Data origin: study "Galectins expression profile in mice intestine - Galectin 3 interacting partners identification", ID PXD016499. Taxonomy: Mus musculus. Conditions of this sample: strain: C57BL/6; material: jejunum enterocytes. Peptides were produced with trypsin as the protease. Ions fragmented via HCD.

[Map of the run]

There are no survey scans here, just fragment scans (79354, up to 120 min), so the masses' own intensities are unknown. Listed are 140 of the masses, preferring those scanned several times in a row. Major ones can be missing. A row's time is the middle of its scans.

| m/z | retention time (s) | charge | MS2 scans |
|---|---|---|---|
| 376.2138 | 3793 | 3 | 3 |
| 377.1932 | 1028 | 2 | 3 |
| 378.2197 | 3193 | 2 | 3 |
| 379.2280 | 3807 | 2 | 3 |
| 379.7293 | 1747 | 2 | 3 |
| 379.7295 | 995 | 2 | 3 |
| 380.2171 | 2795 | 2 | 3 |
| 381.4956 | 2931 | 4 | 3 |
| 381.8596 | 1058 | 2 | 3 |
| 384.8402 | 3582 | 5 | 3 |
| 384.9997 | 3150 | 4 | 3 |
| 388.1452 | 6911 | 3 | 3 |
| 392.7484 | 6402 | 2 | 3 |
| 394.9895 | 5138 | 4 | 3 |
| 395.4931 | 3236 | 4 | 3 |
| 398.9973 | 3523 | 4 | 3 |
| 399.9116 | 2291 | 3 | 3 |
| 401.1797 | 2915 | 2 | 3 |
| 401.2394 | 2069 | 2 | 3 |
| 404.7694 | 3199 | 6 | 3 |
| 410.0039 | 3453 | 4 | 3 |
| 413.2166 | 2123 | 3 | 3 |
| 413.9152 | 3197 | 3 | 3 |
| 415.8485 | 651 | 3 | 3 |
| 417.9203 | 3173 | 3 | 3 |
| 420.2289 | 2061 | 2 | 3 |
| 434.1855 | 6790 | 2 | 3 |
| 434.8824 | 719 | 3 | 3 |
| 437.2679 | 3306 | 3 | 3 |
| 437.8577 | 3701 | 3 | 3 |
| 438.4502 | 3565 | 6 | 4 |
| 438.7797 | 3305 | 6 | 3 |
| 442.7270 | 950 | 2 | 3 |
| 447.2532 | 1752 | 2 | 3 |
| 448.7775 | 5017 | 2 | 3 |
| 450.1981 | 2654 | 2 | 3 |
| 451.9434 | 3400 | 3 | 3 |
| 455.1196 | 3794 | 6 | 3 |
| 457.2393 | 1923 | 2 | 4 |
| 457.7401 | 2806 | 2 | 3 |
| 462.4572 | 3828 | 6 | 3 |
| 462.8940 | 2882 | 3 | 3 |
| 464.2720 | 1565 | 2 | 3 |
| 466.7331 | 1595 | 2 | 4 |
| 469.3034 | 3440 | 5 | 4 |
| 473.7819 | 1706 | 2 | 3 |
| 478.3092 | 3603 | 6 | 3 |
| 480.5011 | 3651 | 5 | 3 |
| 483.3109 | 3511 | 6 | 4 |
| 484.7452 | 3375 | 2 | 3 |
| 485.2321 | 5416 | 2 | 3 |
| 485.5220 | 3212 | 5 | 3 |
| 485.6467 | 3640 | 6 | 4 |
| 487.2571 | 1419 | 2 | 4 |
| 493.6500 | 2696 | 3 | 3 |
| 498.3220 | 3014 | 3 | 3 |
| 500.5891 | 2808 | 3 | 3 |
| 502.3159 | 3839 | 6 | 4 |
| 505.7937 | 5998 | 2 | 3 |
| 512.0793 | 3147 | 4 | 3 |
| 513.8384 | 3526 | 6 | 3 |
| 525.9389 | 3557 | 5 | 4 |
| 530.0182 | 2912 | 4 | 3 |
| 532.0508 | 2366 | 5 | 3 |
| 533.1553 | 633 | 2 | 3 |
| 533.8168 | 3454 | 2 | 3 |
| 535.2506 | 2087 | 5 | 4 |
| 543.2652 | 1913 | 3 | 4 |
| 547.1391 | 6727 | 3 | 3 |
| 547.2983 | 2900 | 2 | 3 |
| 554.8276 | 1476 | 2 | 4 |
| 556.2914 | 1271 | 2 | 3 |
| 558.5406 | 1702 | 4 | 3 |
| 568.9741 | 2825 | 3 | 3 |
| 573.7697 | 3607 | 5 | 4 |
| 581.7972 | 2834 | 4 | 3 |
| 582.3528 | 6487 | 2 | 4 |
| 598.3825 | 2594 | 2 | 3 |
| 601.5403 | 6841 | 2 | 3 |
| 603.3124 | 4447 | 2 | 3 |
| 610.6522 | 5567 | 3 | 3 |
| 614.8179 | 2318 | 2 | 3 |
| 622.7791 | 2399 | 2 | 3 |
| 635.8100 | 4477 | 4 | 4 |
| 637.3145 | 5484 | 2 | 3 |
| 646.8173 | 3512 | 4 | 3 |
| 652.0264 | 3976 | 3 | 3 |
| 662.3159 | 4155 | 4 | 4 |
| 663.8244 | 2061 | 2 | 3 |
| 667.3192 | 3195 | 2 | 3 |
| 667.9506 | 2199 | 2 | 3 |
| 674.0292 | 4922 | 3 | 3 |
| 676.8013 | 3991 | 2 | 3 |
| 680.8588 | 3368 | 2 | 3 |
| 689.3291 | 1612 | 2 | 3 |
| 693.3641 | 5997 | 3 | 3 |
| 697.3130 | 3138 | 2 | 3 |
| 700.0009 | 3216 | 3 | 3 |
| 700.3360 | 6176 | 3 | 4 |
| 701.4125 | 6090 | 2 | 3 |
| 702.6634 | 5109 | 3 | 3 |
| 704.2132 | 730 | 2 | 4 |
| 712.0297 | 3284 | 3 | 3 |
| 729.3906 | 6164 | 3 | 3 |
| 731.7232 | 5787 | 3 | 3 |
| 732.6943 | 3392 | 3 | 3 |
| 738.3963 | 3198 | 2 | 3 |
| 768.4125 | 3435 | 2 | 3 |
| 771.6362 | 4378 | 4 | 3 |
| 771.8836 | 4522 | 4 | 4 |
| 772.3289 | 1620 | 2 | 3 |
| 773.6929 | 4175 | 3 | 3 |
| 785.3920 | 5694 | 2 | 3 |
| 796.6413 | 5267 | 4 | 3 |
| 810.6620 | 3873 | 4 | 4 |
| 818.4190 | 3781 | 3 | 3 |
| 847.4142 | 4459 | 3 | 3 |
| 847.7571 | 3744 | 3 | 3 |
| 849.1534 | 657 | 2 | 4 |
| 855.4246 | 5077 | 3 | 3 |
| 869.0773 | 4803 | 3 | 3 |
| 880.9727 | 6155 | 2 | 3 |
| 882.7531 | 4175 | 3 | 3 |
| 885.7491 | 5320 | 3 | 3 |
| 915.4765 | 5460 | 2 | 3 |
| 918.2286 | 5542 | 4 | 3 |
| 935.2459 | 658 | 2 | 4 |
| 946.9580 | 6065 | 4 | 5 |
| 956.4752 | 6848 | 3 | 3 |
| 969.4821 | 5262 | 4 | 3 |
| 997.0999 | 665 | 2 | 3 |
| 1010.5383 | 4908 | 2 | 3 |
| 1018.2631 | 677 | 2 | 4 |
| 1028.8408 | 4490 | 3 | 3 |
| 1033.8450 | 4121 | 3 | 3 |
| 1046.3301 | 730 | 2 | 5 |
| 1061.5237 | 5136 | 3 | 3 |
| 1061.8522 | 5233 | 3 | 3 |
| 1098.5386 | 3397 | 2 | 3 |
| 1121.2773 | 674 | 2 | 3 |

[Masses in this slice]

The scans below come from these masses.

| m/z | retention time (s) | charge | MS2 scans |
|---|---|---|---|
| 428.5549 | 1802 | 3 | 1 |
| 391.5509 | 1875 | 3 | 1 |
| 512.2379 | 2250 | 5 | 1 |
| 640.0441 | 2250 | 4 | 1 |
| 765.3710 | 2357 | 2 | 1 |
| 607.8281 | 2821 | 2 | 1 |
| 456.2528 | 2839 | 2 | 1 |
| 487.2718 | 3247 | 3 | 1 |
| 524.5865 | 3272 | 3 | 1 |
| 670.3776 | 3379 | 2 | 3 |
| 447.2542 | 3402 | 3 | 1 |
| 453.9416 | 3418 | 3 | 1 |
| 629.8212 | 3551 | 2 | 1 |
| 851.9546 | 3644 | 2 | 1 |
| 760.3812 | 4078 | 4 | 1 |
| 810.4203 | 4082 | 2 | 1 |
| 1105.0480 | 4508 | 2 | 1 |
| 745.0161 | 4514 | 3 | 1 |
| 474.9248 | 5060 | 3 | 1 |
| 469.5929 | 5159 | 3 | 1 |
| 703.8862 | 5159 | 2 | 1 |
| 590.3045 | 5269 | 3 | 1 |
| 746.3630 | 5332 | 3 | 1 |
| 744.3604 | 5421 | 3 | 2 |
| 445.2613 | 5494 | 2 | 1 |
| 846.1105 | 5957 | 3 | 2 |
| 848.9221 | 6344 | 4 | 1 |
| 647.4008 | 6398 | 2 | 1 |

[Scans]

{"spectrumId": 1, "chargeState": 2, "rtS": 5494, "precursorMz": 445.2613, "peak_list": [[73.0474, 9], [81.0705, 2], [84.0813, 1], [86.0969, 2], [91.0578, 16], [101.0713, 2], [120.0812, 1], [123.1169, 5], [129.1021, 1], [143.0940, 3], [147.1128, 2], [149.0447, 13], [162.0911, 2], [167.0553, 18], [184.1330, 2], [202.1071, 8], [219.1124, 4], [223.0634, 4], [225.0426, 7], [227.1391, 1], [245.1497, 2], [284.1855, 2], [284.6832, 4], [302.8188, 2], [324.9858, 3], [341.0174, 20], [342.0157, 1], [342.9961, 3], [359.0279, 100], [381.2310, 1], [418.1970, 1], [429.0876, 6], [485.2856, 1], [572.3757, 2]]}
Peptide: KDMLAALK
Certainty: 0.60
Other possibilities: anything else, probability 0.40
Labelled peaks:
84.0813 → imm K-17
86.0969 → imm L/I
129.1021 → y1-18
147.1128 → y1

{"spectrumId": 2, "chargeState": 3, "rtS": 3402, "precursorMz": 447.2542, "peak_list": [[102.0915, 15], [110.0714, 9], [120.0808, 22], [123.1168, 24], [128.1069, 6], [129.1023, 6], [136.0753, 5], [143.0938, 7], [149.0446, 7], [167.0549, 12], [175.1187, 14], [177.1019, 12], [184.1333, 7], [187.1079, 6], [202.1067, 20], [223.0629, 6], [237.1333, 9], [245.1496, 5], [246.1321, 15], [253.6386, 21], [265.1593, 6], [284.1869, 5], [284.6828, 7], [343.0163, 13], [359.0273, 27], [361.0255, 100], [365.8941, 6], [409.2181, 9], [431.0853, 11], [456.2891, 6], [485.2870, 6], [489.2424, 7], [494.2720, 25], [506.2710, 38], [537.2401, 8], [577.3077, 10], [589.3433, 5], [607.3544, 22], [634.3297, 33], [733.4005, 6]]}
Peptide: VHSVAIVGAPFSR
Certainty: 0.99
Labelled peaks:
110.0714 → imm H
120.0808 → imm F
175.1187 → y1
237.1333 → b2
253.6386 → y4(2+)
409.2181 → y3
489.2424 → y4-17
494.2720 → b5
506.2710 → y4
577.3077 → y5
589.3433 → b6-18
607.3544 → b6
634.3297 → y6
733.4005 → y7

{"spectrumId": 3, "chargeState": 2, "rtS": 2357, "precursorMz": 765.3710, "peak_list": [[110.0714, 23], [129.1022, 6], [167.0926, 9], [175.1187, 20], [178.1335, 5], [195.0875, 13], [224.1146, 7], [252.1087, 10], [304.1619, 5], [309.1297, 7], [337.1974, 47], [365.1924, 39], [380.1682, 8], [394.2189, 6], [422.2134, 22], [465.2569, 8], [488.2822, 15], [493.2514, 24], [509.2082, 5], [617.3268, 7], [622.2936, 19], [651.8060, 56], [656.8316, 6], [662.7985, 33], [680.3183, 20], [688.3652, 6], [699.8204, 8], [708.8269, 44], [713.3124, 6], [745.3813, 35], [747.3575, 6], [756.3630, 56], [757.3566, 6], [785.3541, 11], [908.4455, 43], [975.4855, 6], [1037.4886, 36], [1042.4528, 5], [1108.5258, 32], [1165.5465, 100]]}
Peptide: IGGHGAEYGAEALER
Certainty: 0.99
Labelled peaks:
110.0714 → imm H
167.0926 → GH-28 internal
175.1187 → y1
195.0875 → GH internal
252.1087 → GGH internal
304.1619 → y2
309.1297 → GGHG internal
337.1974 → a4
365.1924 → b4
394.2189 → a5
422.2134 → b5
465.2569 → a6
488.2822 → y4
493.2514 → b6
617.3268 → y5
622.2936 → b7
651.8060 → y12(2+)
680.3183 → y13(2+)
688.3652 → y6
699.8204 → y14-18(2+)
708.8269 → y14(2+)
745.3813 → y7
756.3630 → precursor-18(2+)
757.3566 → a8
785.3541 → b8
908.4455 → y8
1037.4886 → y9
1042.4528 → b11
1108.5258 → y10
1165.5465 → y11

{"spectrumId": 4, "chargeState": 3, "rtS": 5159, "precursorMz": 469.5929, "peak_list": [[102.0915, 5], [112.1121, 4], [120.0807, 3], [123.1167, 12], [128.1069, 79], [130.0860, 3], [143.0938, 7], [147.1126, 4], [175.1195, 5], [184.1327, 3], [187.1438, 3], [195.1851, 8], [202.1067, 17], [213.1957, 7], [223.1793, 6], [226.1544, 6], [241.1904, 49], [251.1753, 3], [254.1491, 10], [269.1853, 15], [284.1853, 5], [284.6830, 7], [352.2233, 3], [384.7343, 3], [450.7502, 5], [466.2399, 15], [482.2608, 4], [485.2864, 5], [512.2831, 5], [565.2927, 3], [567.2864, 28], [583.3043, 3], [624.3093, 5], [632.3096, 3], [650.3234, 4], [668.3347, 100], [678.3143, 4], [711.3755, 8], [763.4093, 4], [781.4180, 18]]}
Peptide: (+26)-LNLDTLAQHLDK
Certainty: 0.40
Other possibilities: anything else, probability 0.60
Labelled peaks:
112.1121 → a1
130.0860 → y1-17
147.1126 → y1
226.1544 → a2
254.1491 → b2
482.2608 → b4
512.2831 → y4
565.2927 → b5-18
583.3043 → b5
711.3755 → y6

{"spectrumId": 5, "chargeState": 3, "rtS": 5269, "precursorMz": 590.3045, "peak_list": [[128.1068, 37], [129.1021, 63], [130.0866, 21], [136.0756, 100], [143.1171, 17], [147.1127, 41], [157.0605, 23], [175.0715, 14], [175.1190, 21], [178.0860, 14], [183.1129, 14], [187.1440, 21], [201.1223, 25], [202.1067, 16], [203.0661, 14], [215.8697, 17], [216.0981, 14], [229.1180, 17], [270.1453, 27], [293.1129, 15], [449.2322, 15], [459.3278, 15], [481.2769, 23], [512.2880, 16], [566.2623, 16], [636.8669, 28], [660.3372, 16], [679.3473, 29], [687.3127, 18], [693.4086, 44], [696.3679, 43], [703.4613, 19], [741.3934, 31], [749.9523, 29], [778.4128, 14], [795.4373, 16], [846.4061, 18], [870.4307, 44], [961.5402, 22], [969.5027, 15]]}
Peptide: ATC(cam)ISPGLVETQFAFK
Certainty: 0.90
Labelled peaks:
129.1021 → y1-18
130.0866 → y1-17
147.1127 → y1
183.1129 → y3(2+)
512.2880 → y4
687.3127 → b7
741.3934 → y6
870.4307 → y7
969.5027 → y8

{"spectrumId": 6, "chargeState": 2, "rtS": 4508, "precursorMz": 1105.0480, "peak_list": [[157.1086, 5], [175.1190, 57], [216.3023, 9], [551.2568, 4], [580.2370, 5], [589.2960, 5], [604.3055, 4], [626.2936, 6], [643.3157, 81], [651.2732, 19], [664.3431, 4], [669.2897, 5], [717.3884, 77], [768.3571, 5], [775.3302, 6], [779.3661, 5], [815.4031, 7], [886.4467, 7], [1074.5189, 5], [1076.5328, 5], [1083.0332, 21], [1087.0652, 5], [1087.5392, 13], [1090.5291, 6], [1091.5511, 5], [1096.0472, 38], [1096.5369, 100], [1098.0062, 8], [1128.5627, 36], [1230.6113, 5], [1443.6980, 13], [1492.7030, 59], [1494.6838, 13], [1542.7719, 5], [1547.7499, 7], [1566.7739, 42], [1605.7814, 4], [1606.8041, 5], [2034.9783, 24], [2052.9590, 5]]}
Peptide: RGTGGVDTAATGSVFDISNLDR
Certainty: 0.90
Labelled peaks:
157.1086 → y1-18
175.1190 → y1
604.3055 → y5
626.2936 → b7-17
643.3157 → b7
717.3884 → y6
815.4031 → b9
886.4467 → b10
1096.0472 → precursor-18(2+)
1096.5369 → precursor-17(2+)
1230.6113 → b14
1492.7030 → b16
1566.7739 → y15
1605.7814 → b17
2034.9783 → b21
2052.9590 → y21

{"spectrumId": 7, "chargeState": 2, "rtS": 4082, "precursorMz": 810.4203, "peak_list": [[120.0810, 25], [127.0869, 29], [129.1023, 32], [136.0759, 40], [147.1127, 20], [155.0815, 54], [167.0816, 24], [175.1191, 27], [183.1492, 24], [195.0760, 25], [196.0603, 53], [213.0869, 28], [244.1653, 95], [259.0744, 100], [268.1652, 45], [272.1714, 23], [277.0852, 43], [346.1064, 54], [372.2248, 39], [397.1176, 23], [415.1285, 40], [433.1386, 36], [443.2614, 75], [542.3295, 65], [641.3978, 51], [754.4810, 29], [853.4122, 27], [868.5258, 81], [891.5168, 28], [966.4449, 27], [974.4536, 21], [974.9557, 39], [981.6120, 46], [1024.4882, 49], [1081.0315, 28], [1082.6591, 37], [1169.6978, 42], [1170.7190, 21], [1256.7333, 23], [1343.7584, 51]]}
Peptide: EM(ox)SSSTLNLVVAGAPK
Certainty: 0.99
Labelled peaks:
129.1023 → y1-18
147.1127 → y1
213.0869 → b2-64
244.1653 → y2
259.0744 → b2-18
277.0852 → b2
346.1064 → b3-18
372.2248 → y4
433.1386 → b4-18
443.2614 → y5
542.3295 → y6
641.3978 → y7
754.4810 → y8
868.5258 → y9
981.6120 → y10
1082.6591 → y11
1169.6978 → y12
1343.7584 → y14

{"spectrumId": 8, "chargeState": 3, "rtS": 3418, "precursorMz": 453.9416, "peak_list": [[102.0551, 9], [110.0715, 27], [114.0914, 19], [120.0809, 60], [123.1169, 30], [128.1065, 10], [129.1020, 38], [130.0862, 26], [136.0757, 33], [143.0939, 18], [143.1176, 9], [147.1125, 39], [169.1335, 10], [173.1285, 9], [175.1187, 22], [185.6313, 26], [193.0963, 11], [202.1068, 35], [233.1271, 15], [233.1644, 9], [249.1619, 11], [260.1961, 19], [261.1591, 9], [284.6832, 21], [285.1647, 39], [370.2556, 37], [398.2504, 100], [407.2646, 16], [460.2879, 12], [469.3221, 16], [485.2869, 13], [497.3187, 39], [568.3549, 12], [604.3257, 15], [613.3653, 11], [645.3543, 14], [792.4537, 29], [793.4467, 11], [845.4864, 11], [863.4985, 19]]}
Peptide: RQIVAGTNLFIK
Certainty: 0.99
Labelled peaks:
120.0809 → imm F
129.1020 → y1-18
130.0862 → y1-17
147.1125 → y1
233.1644 → LF-28 internal
249.1619 → b4(2+)
260.1961 → y2
261.1591 → LF internal
284.6832 → b5(2+)
285.1647 → b2
370.2556 → a3
398.2504 → b3
407.2646 → y3
469.3221 → a4
497.3187 → b4
568.3549 → b5
792.4537 → y7
845.4864 → y8-18
863.4985 → y8

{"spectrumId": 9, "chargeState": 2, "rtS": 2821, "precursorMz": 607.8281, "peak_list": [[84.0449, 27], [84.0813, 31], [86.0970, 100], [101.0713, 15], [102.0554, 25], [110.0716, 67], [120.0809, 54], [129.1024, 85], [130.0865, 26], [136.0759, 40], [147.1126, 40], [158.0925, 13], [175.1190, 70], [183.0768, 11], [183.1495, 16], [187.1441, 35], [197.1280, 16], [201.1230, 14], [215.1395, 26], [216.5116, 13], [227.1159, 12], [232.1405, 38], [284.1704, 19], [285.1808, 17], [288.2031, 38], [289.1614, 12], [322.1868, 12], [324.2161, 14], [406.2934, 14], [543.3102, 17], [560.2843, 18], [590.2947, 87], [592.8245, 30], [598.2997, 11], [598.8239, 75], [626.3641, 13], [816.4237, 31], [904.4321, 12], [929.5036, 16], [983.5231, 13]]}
Peptide: (ac)-SRLPASLSEGR
Certainty: 0.70
Other possibilities: anything else, probability 0.30
Labelled peaks:
84.0449 → imm E-18
86.0970 → imm L/I
102.0554 → a1
158.0925 → y1-17
175.1190 → y1
232.1405 → y2
284.1704 → b5(2+)
543.3102 → y10(2+)
598.8239 → precursor-18(2+)
816.4237 → y8
929.5036 → y9
983.5231 → b9

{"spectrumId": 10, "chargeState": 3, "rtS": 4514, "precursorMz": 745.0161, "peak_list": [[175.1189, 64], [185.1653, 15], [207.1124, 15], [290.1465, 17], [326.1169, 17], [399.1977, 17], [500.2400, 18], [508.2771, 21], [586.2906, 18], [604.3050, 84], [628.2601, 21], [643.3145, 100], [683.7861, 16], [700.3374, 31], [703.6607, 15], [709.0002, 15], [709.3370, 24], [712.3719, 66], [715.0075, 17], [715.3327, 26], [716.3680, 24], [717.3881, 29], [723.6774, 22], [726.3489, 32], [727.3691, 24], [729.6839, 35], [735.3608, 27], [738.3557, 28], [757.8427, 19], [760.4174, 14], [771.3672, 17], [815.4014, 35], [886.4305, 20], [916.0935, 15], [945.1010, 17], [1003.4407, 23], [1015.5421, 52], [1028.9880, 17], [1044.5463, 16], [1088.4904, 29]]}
Peptide: RGTGGVDTAATGSVFDISNLDR with an aluminium ion in place of three protons (+23.958 Da); the site is not settled
Certainty: 0.40
Other possibilities: anything else, probability 0.60
Labelled peaks:
175.1189 → y1
290.1465 → y2
399.1977 → b9-18(2+)
586.2906 → y5-18
604.3050 → y5
643.3145 → b7
717.3881 → y6
726.3489 → b8-18
815.4014 → b9
886.4305 → b10
1003.4407 → y8

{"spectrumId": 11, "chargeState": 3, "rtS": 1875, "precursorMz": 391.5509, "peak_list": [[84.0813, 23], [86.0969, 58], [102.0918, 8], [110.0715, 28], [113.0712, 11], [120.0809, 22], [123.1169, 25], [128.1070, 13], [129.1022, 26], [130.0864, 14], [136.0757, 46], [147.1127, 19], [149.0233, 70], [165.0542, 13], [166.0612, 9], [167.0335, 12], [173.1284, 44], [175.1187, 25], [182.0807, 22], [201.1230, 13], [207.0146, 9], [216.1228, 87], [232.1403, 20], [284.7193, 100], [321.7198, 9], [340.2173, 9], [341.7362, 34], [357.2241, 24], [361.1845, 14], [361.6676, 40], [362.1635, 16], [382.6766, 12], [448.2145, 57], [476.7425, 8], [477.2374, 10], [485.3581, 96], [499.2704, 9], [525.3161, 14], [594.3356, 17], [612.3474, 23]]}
Peptide: SRLPASLSEGR
Certainty: 0.99
Labelled peaks:
86.0969 → imm L/I
175.1187 → y1
232.1403 → y2
357.2241 → b3
361.1845 → y3
448.2145 → y4
525.3161 → b5
594.3356 → b6-18
612.3474 → b6

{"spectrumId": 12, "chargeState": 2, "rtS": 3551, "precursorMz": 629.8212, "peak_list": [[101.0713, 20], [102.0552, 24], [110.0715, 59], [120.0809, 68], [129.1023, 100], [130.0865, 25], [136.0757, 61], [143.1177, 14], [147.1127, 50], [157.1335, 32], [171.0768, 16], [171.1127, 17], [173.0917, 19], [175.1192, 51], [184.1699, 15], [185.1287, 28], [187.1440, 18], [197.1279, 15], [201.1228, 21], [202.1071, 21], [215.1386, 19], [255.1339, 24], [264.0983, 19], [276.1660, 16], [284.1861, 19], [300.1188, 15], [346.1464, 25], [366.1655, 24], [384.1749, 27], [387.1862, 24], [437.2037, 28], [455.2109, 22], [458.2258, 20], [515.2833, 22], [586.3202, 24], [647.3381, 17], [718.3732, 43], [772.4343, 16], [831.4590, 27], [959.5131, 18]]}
Peptide: none found

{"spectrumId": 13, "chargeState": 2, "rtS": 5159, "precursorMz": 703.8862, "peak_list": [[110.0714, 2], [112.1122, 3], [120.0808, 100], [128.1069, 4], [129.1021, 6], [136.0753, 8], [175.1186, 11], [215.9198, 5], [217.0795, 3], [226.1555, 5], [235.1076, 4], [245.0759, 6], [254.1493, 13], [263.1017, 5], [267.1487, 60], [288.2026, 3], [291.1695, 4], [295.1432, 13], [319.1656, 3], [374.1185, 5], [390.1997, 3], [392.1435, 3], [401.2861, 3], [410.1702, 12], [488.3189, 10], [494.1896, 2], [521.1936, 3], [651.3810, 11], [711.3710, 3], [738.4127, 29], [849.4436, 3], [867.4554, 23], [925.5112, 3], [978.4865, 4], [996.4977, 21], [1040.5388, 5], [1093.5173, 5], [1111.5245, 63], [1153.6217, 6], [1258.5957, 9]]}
Peptide: (+26)-LNLDTLAQHLDK
Certainty: 0.40
Other possibilities: anything else, probability 0.60
Labelled peaks:
110.0714 → imm H
112.1122 → a1
129.1021 → y1-18
226.1555 → a2
254.1493 → b2
925.5112 → y8
1040.5388 → y9
1153.6217 → y10

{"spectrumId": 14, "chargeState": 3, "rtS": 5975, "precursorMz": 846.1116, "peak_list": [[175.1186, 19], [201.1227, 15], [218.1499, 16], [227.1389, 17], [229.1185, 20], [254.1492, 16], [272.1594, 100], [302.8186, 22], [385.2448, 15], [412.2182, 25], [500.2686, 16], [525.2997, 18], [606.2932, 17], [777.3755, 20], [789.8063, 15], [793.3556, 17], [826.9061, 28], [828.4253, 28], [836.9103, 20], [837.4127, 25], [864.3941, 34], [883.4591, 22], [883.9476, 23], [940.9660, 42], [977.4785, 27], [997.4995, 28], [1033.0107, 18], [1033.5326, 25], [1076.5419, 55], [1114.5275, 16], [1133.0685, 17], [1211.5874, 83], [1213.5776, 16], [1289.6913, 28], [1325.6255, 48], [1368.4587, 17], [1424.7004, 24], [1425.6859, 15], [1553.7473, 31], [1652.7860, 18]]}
Peptide: TGLLSALDLVEVNPHLATSEEEAK
Certainty: 0.99
Labelled peaks:
201.1227 → y2-17
218.1499 → y2
229.1185 → LD internal
254.1492 → b3-18
272.1594 → b3
385.2448 → b4
525.2997 → b6-18
606.2932 → y11(2+)
777.3755 → y14(2+)
793.3556 → y7
826.9061 → y15(2+)
864.3941 → y8
883.4591 → y16(2+)
940.9660 → y17(2+)
977.4785 → y9
997.4995 → y18(2+)
1033.0107 → y19(2+)
1076.5419 → y20(2+)
1114.5275 → y10
1133.0685 → y21(2+)
1211.5874 → y11
1325.6255 → y12
1424.7004 → y13
1553.7473 → y14
1652.7860 → y15

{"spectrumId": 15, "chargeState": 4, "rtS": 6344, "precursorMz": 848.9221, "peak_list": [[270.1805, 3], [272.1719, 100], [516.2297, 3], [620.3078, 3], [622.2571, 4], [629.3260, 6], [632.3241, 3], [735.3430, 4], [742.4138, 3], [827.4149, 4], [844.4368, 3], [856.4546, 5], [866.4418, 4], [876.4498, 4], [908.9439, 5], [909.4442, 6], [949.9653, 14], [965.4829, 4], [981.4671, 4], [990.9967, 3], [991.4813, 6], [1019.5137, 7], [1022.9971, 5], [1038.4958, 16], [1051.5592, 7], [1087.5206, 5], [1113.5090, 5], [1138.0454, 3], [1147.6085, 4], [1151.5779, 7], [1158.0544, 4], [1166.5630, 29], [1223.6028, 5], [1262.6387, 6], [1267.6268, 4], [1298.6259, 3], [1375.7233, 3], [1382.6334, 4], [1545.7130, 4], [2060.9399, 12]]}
Peptide: NSSSIIAFAVGGQYVPGNGFSLIGAHTDSPC(cam)LR
Certainty: 0.60
Other possibilities: anything else, probability 0.40
Labelled peaks:
632.3241 → y5
844.4368 → precursor-18(4+)
949.9653 → y18(2+)
990.9967 → y19-17(2+)
1038.4958 → y9-18
1087.5206 → b12-17
1113.5090 → y10

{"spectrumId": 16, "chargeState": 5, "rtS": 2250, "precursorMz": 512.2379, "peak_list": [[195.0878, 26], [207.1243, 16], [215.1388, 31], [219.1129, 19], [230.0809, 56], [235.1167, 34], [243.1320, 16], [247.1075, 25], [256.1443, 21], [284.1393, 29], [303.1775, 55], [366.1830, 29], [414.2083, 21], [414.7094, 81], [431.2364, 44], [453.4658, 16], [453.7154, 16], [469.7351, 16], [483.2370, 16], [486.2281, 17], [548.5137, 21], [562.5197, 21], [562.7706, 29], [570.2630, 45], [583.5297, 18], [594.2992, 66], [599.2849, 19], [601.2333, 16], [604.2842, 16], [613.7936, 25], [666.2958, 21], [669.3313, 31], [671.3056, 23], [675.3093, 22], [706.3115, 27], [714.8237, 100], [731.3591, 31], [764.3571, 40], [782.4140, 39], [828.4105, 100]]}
Peptide: YM(ox)GHGGKPWVSDFNHPHYQAGR
Certainty: 0.60
Other possibilities: YMGHGGKPW(ox)VSDFNHPHYQAGR, probability 0.35
Labelled peaks for the leading candidate:
195.0878 → GH internal
207.1243 → HP-28 internal
235.1167 → HP internal
247.1075 → b2-64
256.1443 → PW-28 internal
284.1393 → PW internal
303.1775 → y3
366.1830 → y6(2+)
414.2083 → y4-17
414.7094 → y7(2+)
431.2364 → y4
483.2370 → y8(2+)
594.2992 → y5
604.2842 → y15(3+)
613.7936 → y10(2+)
666.2958 → b12(2+)
671.3056 → y11(2+)
706.3115 → y12-17(2+)
714.8237 → y12(2+)
731.3591 → y6
764.3571 → y13(2+)
828.4105 → y7

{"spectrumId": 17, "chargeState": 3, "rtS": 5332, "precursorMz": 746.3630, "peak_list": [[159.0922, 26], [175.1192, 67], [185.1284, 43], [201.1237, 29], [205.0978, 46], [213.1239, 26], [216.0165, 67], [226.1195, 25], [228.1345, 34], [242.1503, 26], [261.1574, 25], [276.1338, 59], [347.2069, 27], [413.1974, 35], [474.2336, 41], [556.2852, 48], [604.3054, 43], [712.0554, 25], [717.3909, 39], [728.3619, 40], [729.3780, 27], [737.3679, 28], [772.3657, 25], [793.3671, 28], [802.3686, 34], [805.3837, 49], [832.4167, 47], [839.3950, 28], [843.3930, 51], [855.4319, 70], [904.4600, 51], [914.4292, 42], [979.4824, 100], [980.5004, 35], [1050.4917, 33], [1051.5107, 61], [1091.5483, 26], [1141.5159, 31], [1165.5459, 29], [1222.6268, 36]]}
Peptide: (fo)-RGTGGVDTAATGSVFDISNLDR
Certainty: 0.30
Other possibilities: anything else, probability 0.70
Labelled peaks:
175.1192 → y1
413.1974 → b9-18(2+)
556.2852 → b6
604.3054 → y5
717.3909 → y6
772.3657 → b8
832.4167 → y7
843.3930 → b9
914.4292 → b10
979.4824 → y8
1141.5159 → b13-18

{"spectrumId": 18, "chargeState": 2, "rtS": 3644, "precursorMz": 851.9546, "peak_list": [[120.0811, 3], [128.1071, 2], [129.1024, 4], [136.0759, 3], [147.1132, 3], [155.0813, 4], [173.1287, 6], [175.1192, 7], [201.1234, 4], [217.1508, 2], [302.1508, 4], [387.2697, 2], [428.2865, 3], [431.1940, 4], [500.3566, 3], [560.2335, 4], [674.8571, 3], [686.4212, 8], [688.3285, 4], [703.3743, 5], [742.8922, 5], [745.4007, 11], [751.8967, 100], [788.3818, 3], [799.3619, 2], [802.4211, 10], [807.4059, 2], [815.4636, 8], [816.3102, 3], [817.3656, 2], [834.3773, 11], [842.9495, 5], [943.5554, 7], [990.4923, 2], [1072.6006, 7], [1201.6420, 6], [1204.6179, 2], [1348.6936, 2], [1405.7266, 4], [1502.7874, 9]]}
Peptide: VTPGFEEKEGELLVR
Certainty: 0.99
Labelled peaks:
120.0811 → imm F
155.0813 → PG internal
173.1287 → a2
175.1192 → y1
201.1234 → b2
302.1508 → PGF internal
387.2697 → y3
431.1940 → PGFE internal
500.3566 → y4
560.2335 → PGFEE internal
674.8571 → y11(2+)
686.4212 → y6
688.3285 → PGFEEK internal
703.3743 → y12(2+)
742.8922 → y13-18(2+)
751.8967 → y13(2+)
802.4211 → y14(2+)
815.4636 → y7
842.9495 → precursor-18(2+)
943.5554 → y8
1072.6006 → y9
1201.6420 → y10
1405.7266 → y12
1502.7874 → y13

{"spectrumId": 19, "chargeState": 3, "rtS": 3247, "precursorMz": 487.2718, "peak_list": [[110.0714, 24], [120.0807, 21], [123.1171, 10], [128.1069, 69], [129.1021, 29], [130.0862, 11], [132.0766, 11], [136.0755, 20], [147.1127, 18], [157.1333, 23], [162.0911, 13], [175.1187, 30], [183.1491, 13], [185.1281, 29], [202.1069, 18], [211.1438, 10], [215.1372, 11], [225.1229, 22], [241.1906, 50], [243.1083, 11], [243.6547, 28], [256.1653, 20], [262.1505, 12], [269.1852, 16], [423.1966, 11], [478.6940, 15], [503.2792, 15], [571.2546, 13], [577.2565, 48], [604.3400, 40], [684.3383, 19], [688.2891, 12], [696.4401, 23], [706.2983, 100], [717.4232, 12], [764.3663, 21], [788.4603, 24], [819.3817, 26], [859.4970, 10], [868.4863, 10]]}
Peptide: NQVLHGDPLPLTR
Certainty: 0.99
Labelled peaks:
110.0714 → imm H
175.1187 → y1
243.1083 → b2
243.6547 → y4(2+)
503.2792 → y9(2+)
696.4401 → y6
764.3663 → b7
868.4863 → y8

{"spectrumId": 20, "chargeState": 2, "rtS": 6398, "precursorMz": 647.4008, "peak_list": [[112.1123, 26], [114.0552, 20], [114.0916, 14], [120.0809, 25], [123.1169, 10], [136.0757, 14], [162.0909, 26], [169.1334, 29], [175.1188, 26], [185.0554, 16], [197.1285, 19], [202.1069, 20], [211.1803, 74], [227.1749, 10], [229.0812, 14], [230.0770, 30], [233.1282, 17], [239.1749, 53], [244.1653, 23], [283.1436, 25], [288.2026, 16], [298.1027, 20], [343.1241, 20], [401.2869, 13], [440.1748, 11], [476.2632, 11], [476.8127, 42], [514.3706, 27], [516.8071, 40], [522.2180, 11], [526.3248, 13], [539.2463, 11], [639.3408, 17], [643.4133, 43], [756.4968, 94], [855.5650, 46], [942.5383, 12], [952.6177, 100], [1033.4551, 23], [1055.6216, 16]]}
Peptide: (ac)-ADNPVLKLLLR
Certainty: 0.99
Labelled peaks:
114.0552 → b1
175.1188 → y1
229.0812 → b2
288.2026 → y2
343.1241 → b3
401.2869 → y3
440.1748 → b4
514.3706 → y4
522.2180 → b5-17
539.2463 → b5

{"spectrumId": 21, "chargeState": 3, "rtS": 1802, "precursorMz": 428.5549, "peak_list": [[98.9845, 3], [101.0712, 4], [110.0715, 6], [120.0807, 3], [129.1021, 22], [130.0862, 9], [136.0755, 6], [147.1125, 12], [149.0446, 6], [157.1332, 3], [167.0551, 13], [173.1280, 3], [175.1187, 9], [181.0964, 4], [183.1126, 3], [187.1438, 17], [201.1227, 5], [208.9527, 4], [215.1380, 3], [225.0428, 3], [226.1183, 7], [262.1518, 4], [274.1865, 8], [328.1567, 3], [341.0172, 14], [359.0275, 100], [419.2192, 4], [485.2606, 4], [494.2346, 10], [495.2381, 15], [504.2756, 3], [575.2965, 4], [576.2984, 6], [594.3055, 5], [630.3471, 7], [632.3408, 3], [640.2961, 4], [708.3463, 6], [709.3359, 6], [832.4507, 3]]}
Peptide: VTGPQHFQDVR
Certainty: 0.90
Labelled peaks:
101.0712 → imm Q
110.0715 → imm H
120.0807 → imm F
173.1280 → a2
175.1187 → y1
183.1126 → b2-18
201.1227 → b2
274.1865 → y2

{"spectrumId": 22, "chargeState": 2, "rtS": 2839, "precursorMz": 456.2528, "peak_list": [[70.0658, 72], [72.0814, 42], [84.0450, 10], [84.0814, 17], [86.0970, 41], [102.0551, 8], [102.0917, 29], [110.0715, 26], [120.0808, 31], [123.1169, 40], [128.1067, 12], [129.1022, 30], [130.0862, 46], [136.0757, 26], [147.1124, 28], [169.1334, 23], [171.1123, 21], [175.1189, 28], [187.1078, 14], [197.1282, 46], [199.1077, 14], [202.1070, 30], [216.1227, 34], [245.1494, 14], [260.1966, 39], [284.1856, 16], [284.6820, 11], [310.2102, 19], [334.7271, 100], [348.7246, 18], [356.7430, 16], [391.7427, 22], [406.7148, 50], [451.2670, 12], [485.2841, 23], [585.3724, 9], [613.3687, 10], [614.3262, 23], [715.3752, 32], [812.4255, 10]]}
Peptide: VPTYLYR
Certainty: 0.99
Labelled peaks:
70.0658 → imm P
72.0814 → imm V
86.0970 → imm L/I
136.0757 → imm Y
169.1334 → a2
175.1189 → y1
197.1282 → b2
406.7148 → y6(2+)
451.2670 → y3
614.3262 → y4
715.3752 → y5
812.4255 → y6

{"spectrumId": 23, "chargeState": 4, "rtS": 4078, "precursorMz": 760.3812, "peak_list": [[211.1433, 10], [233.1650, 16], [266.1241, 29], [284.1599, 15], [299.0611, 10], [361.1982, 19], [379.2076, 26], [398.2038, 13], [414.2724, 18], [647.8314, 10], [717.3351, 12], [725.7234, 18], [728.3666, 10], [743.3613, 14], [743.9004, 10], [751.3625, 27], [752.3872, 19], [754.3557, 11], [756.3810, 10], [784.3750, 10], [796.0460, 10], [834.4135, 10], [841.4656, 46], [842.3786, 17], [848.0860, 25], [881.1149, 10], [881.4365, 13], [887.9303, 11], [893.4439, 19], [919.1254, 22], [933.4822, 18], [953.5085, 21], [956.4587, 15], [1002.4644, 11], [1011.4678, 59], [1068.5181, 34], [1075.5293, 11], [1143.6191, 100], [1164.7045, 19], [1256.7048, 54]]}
Peptide: (ac)-LQNVGVHVTHHHVEDGFHGTFSFPGLK
Certainty: 0.25
Other possibilities: anything else, probability 0.75
Labelled peaks:
284.1599 → b2
398.2038 → b3
414.2724 → y4
647.8314 → y12(2+)
717.3351 → y19(3+)
796.0460 → y21(3+)
848.0860 → y23(3+)
881.1149 → y24(3+)
887.9303 → y16(2+)
919.1254 → y25(3+)
953.5085 → y9
956.4587 → y17(2+)
1075.5293 → y19(2+)

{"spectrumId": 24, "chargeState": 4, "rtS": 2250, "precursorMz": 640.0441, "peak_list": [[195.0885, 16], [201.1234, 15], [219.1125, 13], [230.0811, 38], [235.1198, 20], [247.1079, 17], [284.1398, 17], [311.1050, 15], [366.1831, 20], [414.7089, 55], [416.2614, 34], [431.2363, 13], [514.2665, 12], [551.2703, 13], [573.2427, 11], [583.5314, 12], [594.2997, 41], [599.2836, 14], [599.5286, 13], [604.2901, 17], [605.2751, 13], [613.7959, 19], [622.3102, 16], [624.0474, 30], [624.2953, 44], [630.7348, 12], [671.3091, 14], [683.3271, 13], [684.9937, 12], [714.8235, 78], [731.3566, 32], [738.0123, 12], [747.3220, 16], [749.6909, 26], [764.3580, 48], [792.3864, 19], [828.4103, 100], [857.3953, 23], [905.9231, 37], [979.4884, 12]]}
Peptide: YM(ox)GHGGKPWVSDFNHPHYQAGR
Certainty: 0.98
Labelled peaks:
195.0885 → GH internal
235.1198 → HP internal
247.1079 → b2-64
284.1398 → PW internal
311.1050 → b2
366.1831 → y6(2+)
414.7089 → y7(2+)
431.2363 → y4
594.2997 → y5
604.2901 → y15(3+)
605.2751 → y10-17(2+)
613.7959 → y10(2+)
624.0474 → precursor-64(4+)
624.2953 → precursor-64(4+) isotope
671.3091 → y11(2+)
683.3271 → b7-64
684.9937 → y18(3+)
714.8235 → y12(2+)
731.3566 → y6
747.3220 → b7
749.6909 → y20(3+)
764.3580 → y13(2+)
828.4103 → y7
857.3953 → y14(2+)
905.9231 → y15(2+)

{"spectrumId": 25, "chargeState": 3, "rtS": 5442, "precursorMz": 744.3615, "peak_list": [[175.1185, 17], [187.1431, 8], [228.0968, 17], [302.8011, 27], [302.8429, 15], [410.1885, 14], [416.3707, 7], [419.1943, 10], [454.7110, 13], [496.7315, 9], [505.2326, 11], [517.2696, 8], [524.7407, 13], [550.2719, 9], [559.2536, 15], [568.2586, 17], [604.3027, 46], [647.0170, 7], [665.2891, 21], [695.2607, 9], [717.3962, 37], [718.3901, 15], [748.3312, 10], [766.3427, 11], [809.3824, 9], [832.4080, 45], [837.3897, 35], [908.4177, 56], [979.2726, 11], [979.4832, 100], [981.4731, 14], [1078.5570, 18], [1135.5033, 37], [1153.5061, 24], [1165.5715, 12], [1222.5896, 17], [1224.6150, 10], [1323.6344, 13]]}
Relative to scan 6, the neutral mass is about 21.98 Da heavier. The peaks in common include that scan's y1, y5 and y6. Moved by the same mass: that scan's b7 to 665.2891, b9 to 837.3897, b10 to 908.4177.
Peptide: RGTGGVDTAATGSVFDISNLDR + a sodium ion in place of a proton (+21.982 Da) (site open)
Certainty: 0.90
Labelled peaks:
175.1185 → y1
410.1885 → b9-18(2+)
419.1943 → b9(2+)
454.7110 → b10(2+)
496.7315 → b11-17(2+)
505.2326 → b11(2+)
517.2696 → y4
524.7407 → b12-18(2+)
568.2586 → b13-18(2+)
604.3027 → y5
665.2891 → b7
717.3962 → y6
748.3312 → b8-18
766.3427 → b8
809.3824 → a9
832.4080 → y7
837.3897 → b9
908.4177 → b10
979.4832 → y8
1078.5570 → y9
1135.5033 → b13-18
1153.5061 → b13
1165.5715 → y10
1222.5896 → y11
1323.6344 → y12

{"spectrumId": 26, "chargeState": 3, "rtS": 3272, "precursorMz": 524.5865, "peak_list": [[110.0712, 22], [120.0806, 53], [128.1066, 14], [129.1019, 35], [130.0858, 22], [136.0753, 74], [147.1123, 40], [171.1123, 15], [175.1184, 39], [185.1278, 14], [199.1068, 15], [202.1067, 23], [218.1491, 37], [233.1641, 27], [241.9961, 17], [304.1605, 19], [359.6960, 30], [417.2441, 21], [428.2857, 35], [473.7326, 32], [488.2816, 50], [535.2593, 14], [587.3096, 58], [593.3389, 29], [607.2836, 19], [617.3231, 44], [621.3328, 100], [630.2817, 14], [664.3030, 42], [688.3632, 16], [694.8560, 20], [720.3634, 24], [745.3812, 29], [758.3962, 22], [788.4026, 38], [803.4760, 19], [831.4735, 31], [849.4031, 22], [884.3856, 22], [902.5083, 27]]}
Against scan 3, the neutral mass is about 42.01 Da heavier. Shared peaks include scan 3's y1, y2, y4, y5, y6 and y7. Shifted by that mass: scan 3's b6 to 535.2593, b7 to 664.3030.
Peptide: (ac)-IGGHGAEYGAEALER
Certainty: 0.60
Other possibilities: anything else, probability 0.40
Labelled peaks:
110.0712 → imm H
128.1066 → a1
136.0753 → imm Y
175.1184 → y1
185.1278 → a2
304.1605 → y2
417.2441 → y3
488.2816 → y4
535.2593 → b6
617.3231 → y5
664.3030 → b7
688.3632 → y6
745.3812 → y7
884.3856 → b9

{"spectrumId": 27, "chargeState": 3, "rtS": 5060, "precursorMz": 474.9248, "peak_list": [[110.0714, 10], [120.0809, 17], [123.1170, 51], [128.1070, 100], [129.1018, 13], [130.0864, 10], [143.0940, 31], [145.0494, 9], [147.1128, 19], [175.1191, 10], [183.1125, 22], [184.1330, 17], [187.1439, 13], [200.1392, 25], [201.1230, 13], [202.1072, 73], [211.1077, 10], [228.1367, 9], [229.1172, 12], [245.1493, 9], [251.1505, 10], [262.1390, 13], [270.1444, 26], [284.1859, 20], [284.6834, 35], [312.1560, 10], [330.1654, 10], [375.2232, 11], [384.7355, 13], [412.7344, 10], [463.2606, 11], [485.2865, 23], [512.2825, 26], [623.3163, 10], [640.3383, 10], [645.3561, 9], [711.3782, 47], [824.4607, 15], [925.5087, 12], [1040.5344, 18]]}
Peptide: (ac)-LNLDTLAQHLDK
Certainty: 0.80
Other possibilities: anything else, probability 0.20
Labelled peaks:
110.0714 → imm H
128.1070 → a1
129.1018 → y1-18
130.0864 → y1-17
147.1128 → y1
201.1230 → LD-28 internal
229.1172 → LD internal
251.1505 → HL internal
262.1390 → y2
270.1444 → b2
312.1560 → LDT-18 internal
330.1654 → LDT internal
375.2232 → y3
412.7344 → y7(2+)
463.2606 → y8(2+)
512.2825 → y4
623.3163 → y5-17
640.3383 → y5
711.3782 → y6
824.4607 → y7
925.5087 → y8
1040.5344 → y9

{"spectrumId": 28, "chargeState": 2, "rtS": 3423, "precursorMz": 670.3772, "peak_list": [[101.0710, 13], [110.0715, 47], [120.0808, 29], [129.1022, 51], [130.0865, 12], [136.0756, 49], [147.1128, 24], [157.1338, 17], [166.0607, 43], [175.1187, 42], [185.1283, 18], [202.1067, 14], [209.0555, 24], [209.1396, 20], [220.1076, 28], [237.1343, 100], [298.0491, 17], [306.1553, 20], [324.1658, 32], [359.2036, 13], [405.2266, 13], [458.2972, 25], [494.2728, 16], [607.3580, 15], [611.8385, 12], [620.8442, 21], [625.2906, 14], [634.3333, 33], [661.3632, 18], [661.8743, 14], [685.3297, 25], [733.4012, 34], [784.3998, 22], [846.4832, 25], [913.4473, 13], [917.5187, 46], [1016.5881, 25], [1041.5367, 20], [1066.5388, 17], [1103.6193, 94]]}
The same neutral mass as scan 2, at another charge and at about the same time. The peaks in common include that scan's b2, b5, b6, y1, y6 and y7.
Peptide: VHSVAIVGAPFSR
Certainty: 0.99
Labelled peaks:
110.0715 → imm H
120.0808 → imm F
157.1338 → AI-28 internal
175.1187 → y1
185.1283 → AI internal
209.1396 → a2
237.1343 → b2
306.1553 → b3-18
324.1658 → b3
405.2266 → b4-18
494.2728 → b5
607.3580 → b6
611.8385 → y12-18(2+)
620.8442 → y12(2+)
634.3333 → y6
733.4012 → y7
846.4832 → y8
917.5187 → y9
1016.5881 → y10
1103.6193 → y11

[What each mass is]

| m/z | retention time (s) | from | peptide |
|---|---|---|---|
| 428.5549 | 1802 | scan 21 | VTGPQHFQDVR |
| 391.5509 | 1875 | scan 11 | SRLPASLSEGR |
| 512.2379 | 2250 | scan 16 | YM(ox)GHGGKPWVSDFNHPHYQAGR (site uncertain) |
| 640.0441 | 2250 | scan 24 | YM(ox)GHGGKPWVSDFNHPHYQAGR |
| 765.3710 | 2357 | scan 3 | IGGHGAEYGAEALER |
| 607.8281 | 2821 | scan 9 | (ac)-SRLPASLSEGR (uncertain) |
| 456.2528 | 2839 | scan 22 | VPTYLYR |
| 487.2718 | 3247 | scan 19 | NQVLHGDPLPLTR |
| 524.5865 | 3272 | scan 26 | (ac)-IGGHGAEYGAEALER (uncertain) |
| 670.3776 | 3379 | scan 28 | VHSVAIVGAPFSR |
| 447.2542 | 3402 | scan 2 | VHSVAIVGAPFSR |
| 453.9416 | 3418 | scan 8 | RQIVAGTNLFIK |
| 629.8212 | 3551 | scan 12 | unassigned |
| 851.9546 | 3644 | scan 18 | VTPGFEEKEGELLVR |
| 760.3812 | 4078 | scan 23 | (ac)-LQNVGVHVTHHHVEDGFHGTFSFPGLK (only a guess) |
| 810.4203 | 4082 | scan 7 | EM(ox)SSSTLNLVVAGAPK |
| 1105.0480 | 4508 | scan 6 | RGTGGVDTAATGSVFDISNLDR |
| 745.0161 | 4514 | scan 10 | RGTGGVDTAATGSVFDISNLDR with an aluminium ion in place of three protons (+23.958 Da) (unlocalised) (only a guess) |
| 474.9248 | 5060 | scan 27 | (ac)-LNLDTLAQHLDK (uncertain) |
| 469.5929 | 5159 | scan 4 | (+26)-LNLDTLAQHLDK (only a guess) |
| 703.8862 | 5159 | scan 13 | (+26)-LNLDTLAQHLDK (only a guess) |
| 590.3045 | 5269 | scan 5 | ATC(cam)ISPGLVETQFAFK |
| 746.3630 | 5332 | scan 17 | (fo)-RGTGGVDTAATGSVFDISNLDR (only a guess) |
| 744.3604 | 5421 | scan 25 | RGTGGVDTAATGSVFDISNLDR with a sodium ion in place of a proton (+21.982 Da) (unlocalised) |
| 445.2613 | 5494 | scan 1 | KDMLAALK (uncertain) |
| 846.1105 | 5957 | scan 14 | TGLLSALDLVEVNPHLATSEEEAK |
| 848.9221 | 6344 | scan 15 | NSSSIIAFAVGGQYVPGNGFSLIGAHTDSPC(cam)LR (uncertain) |
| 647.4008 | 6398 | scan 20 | (ac)-ADNPVLKLLLR |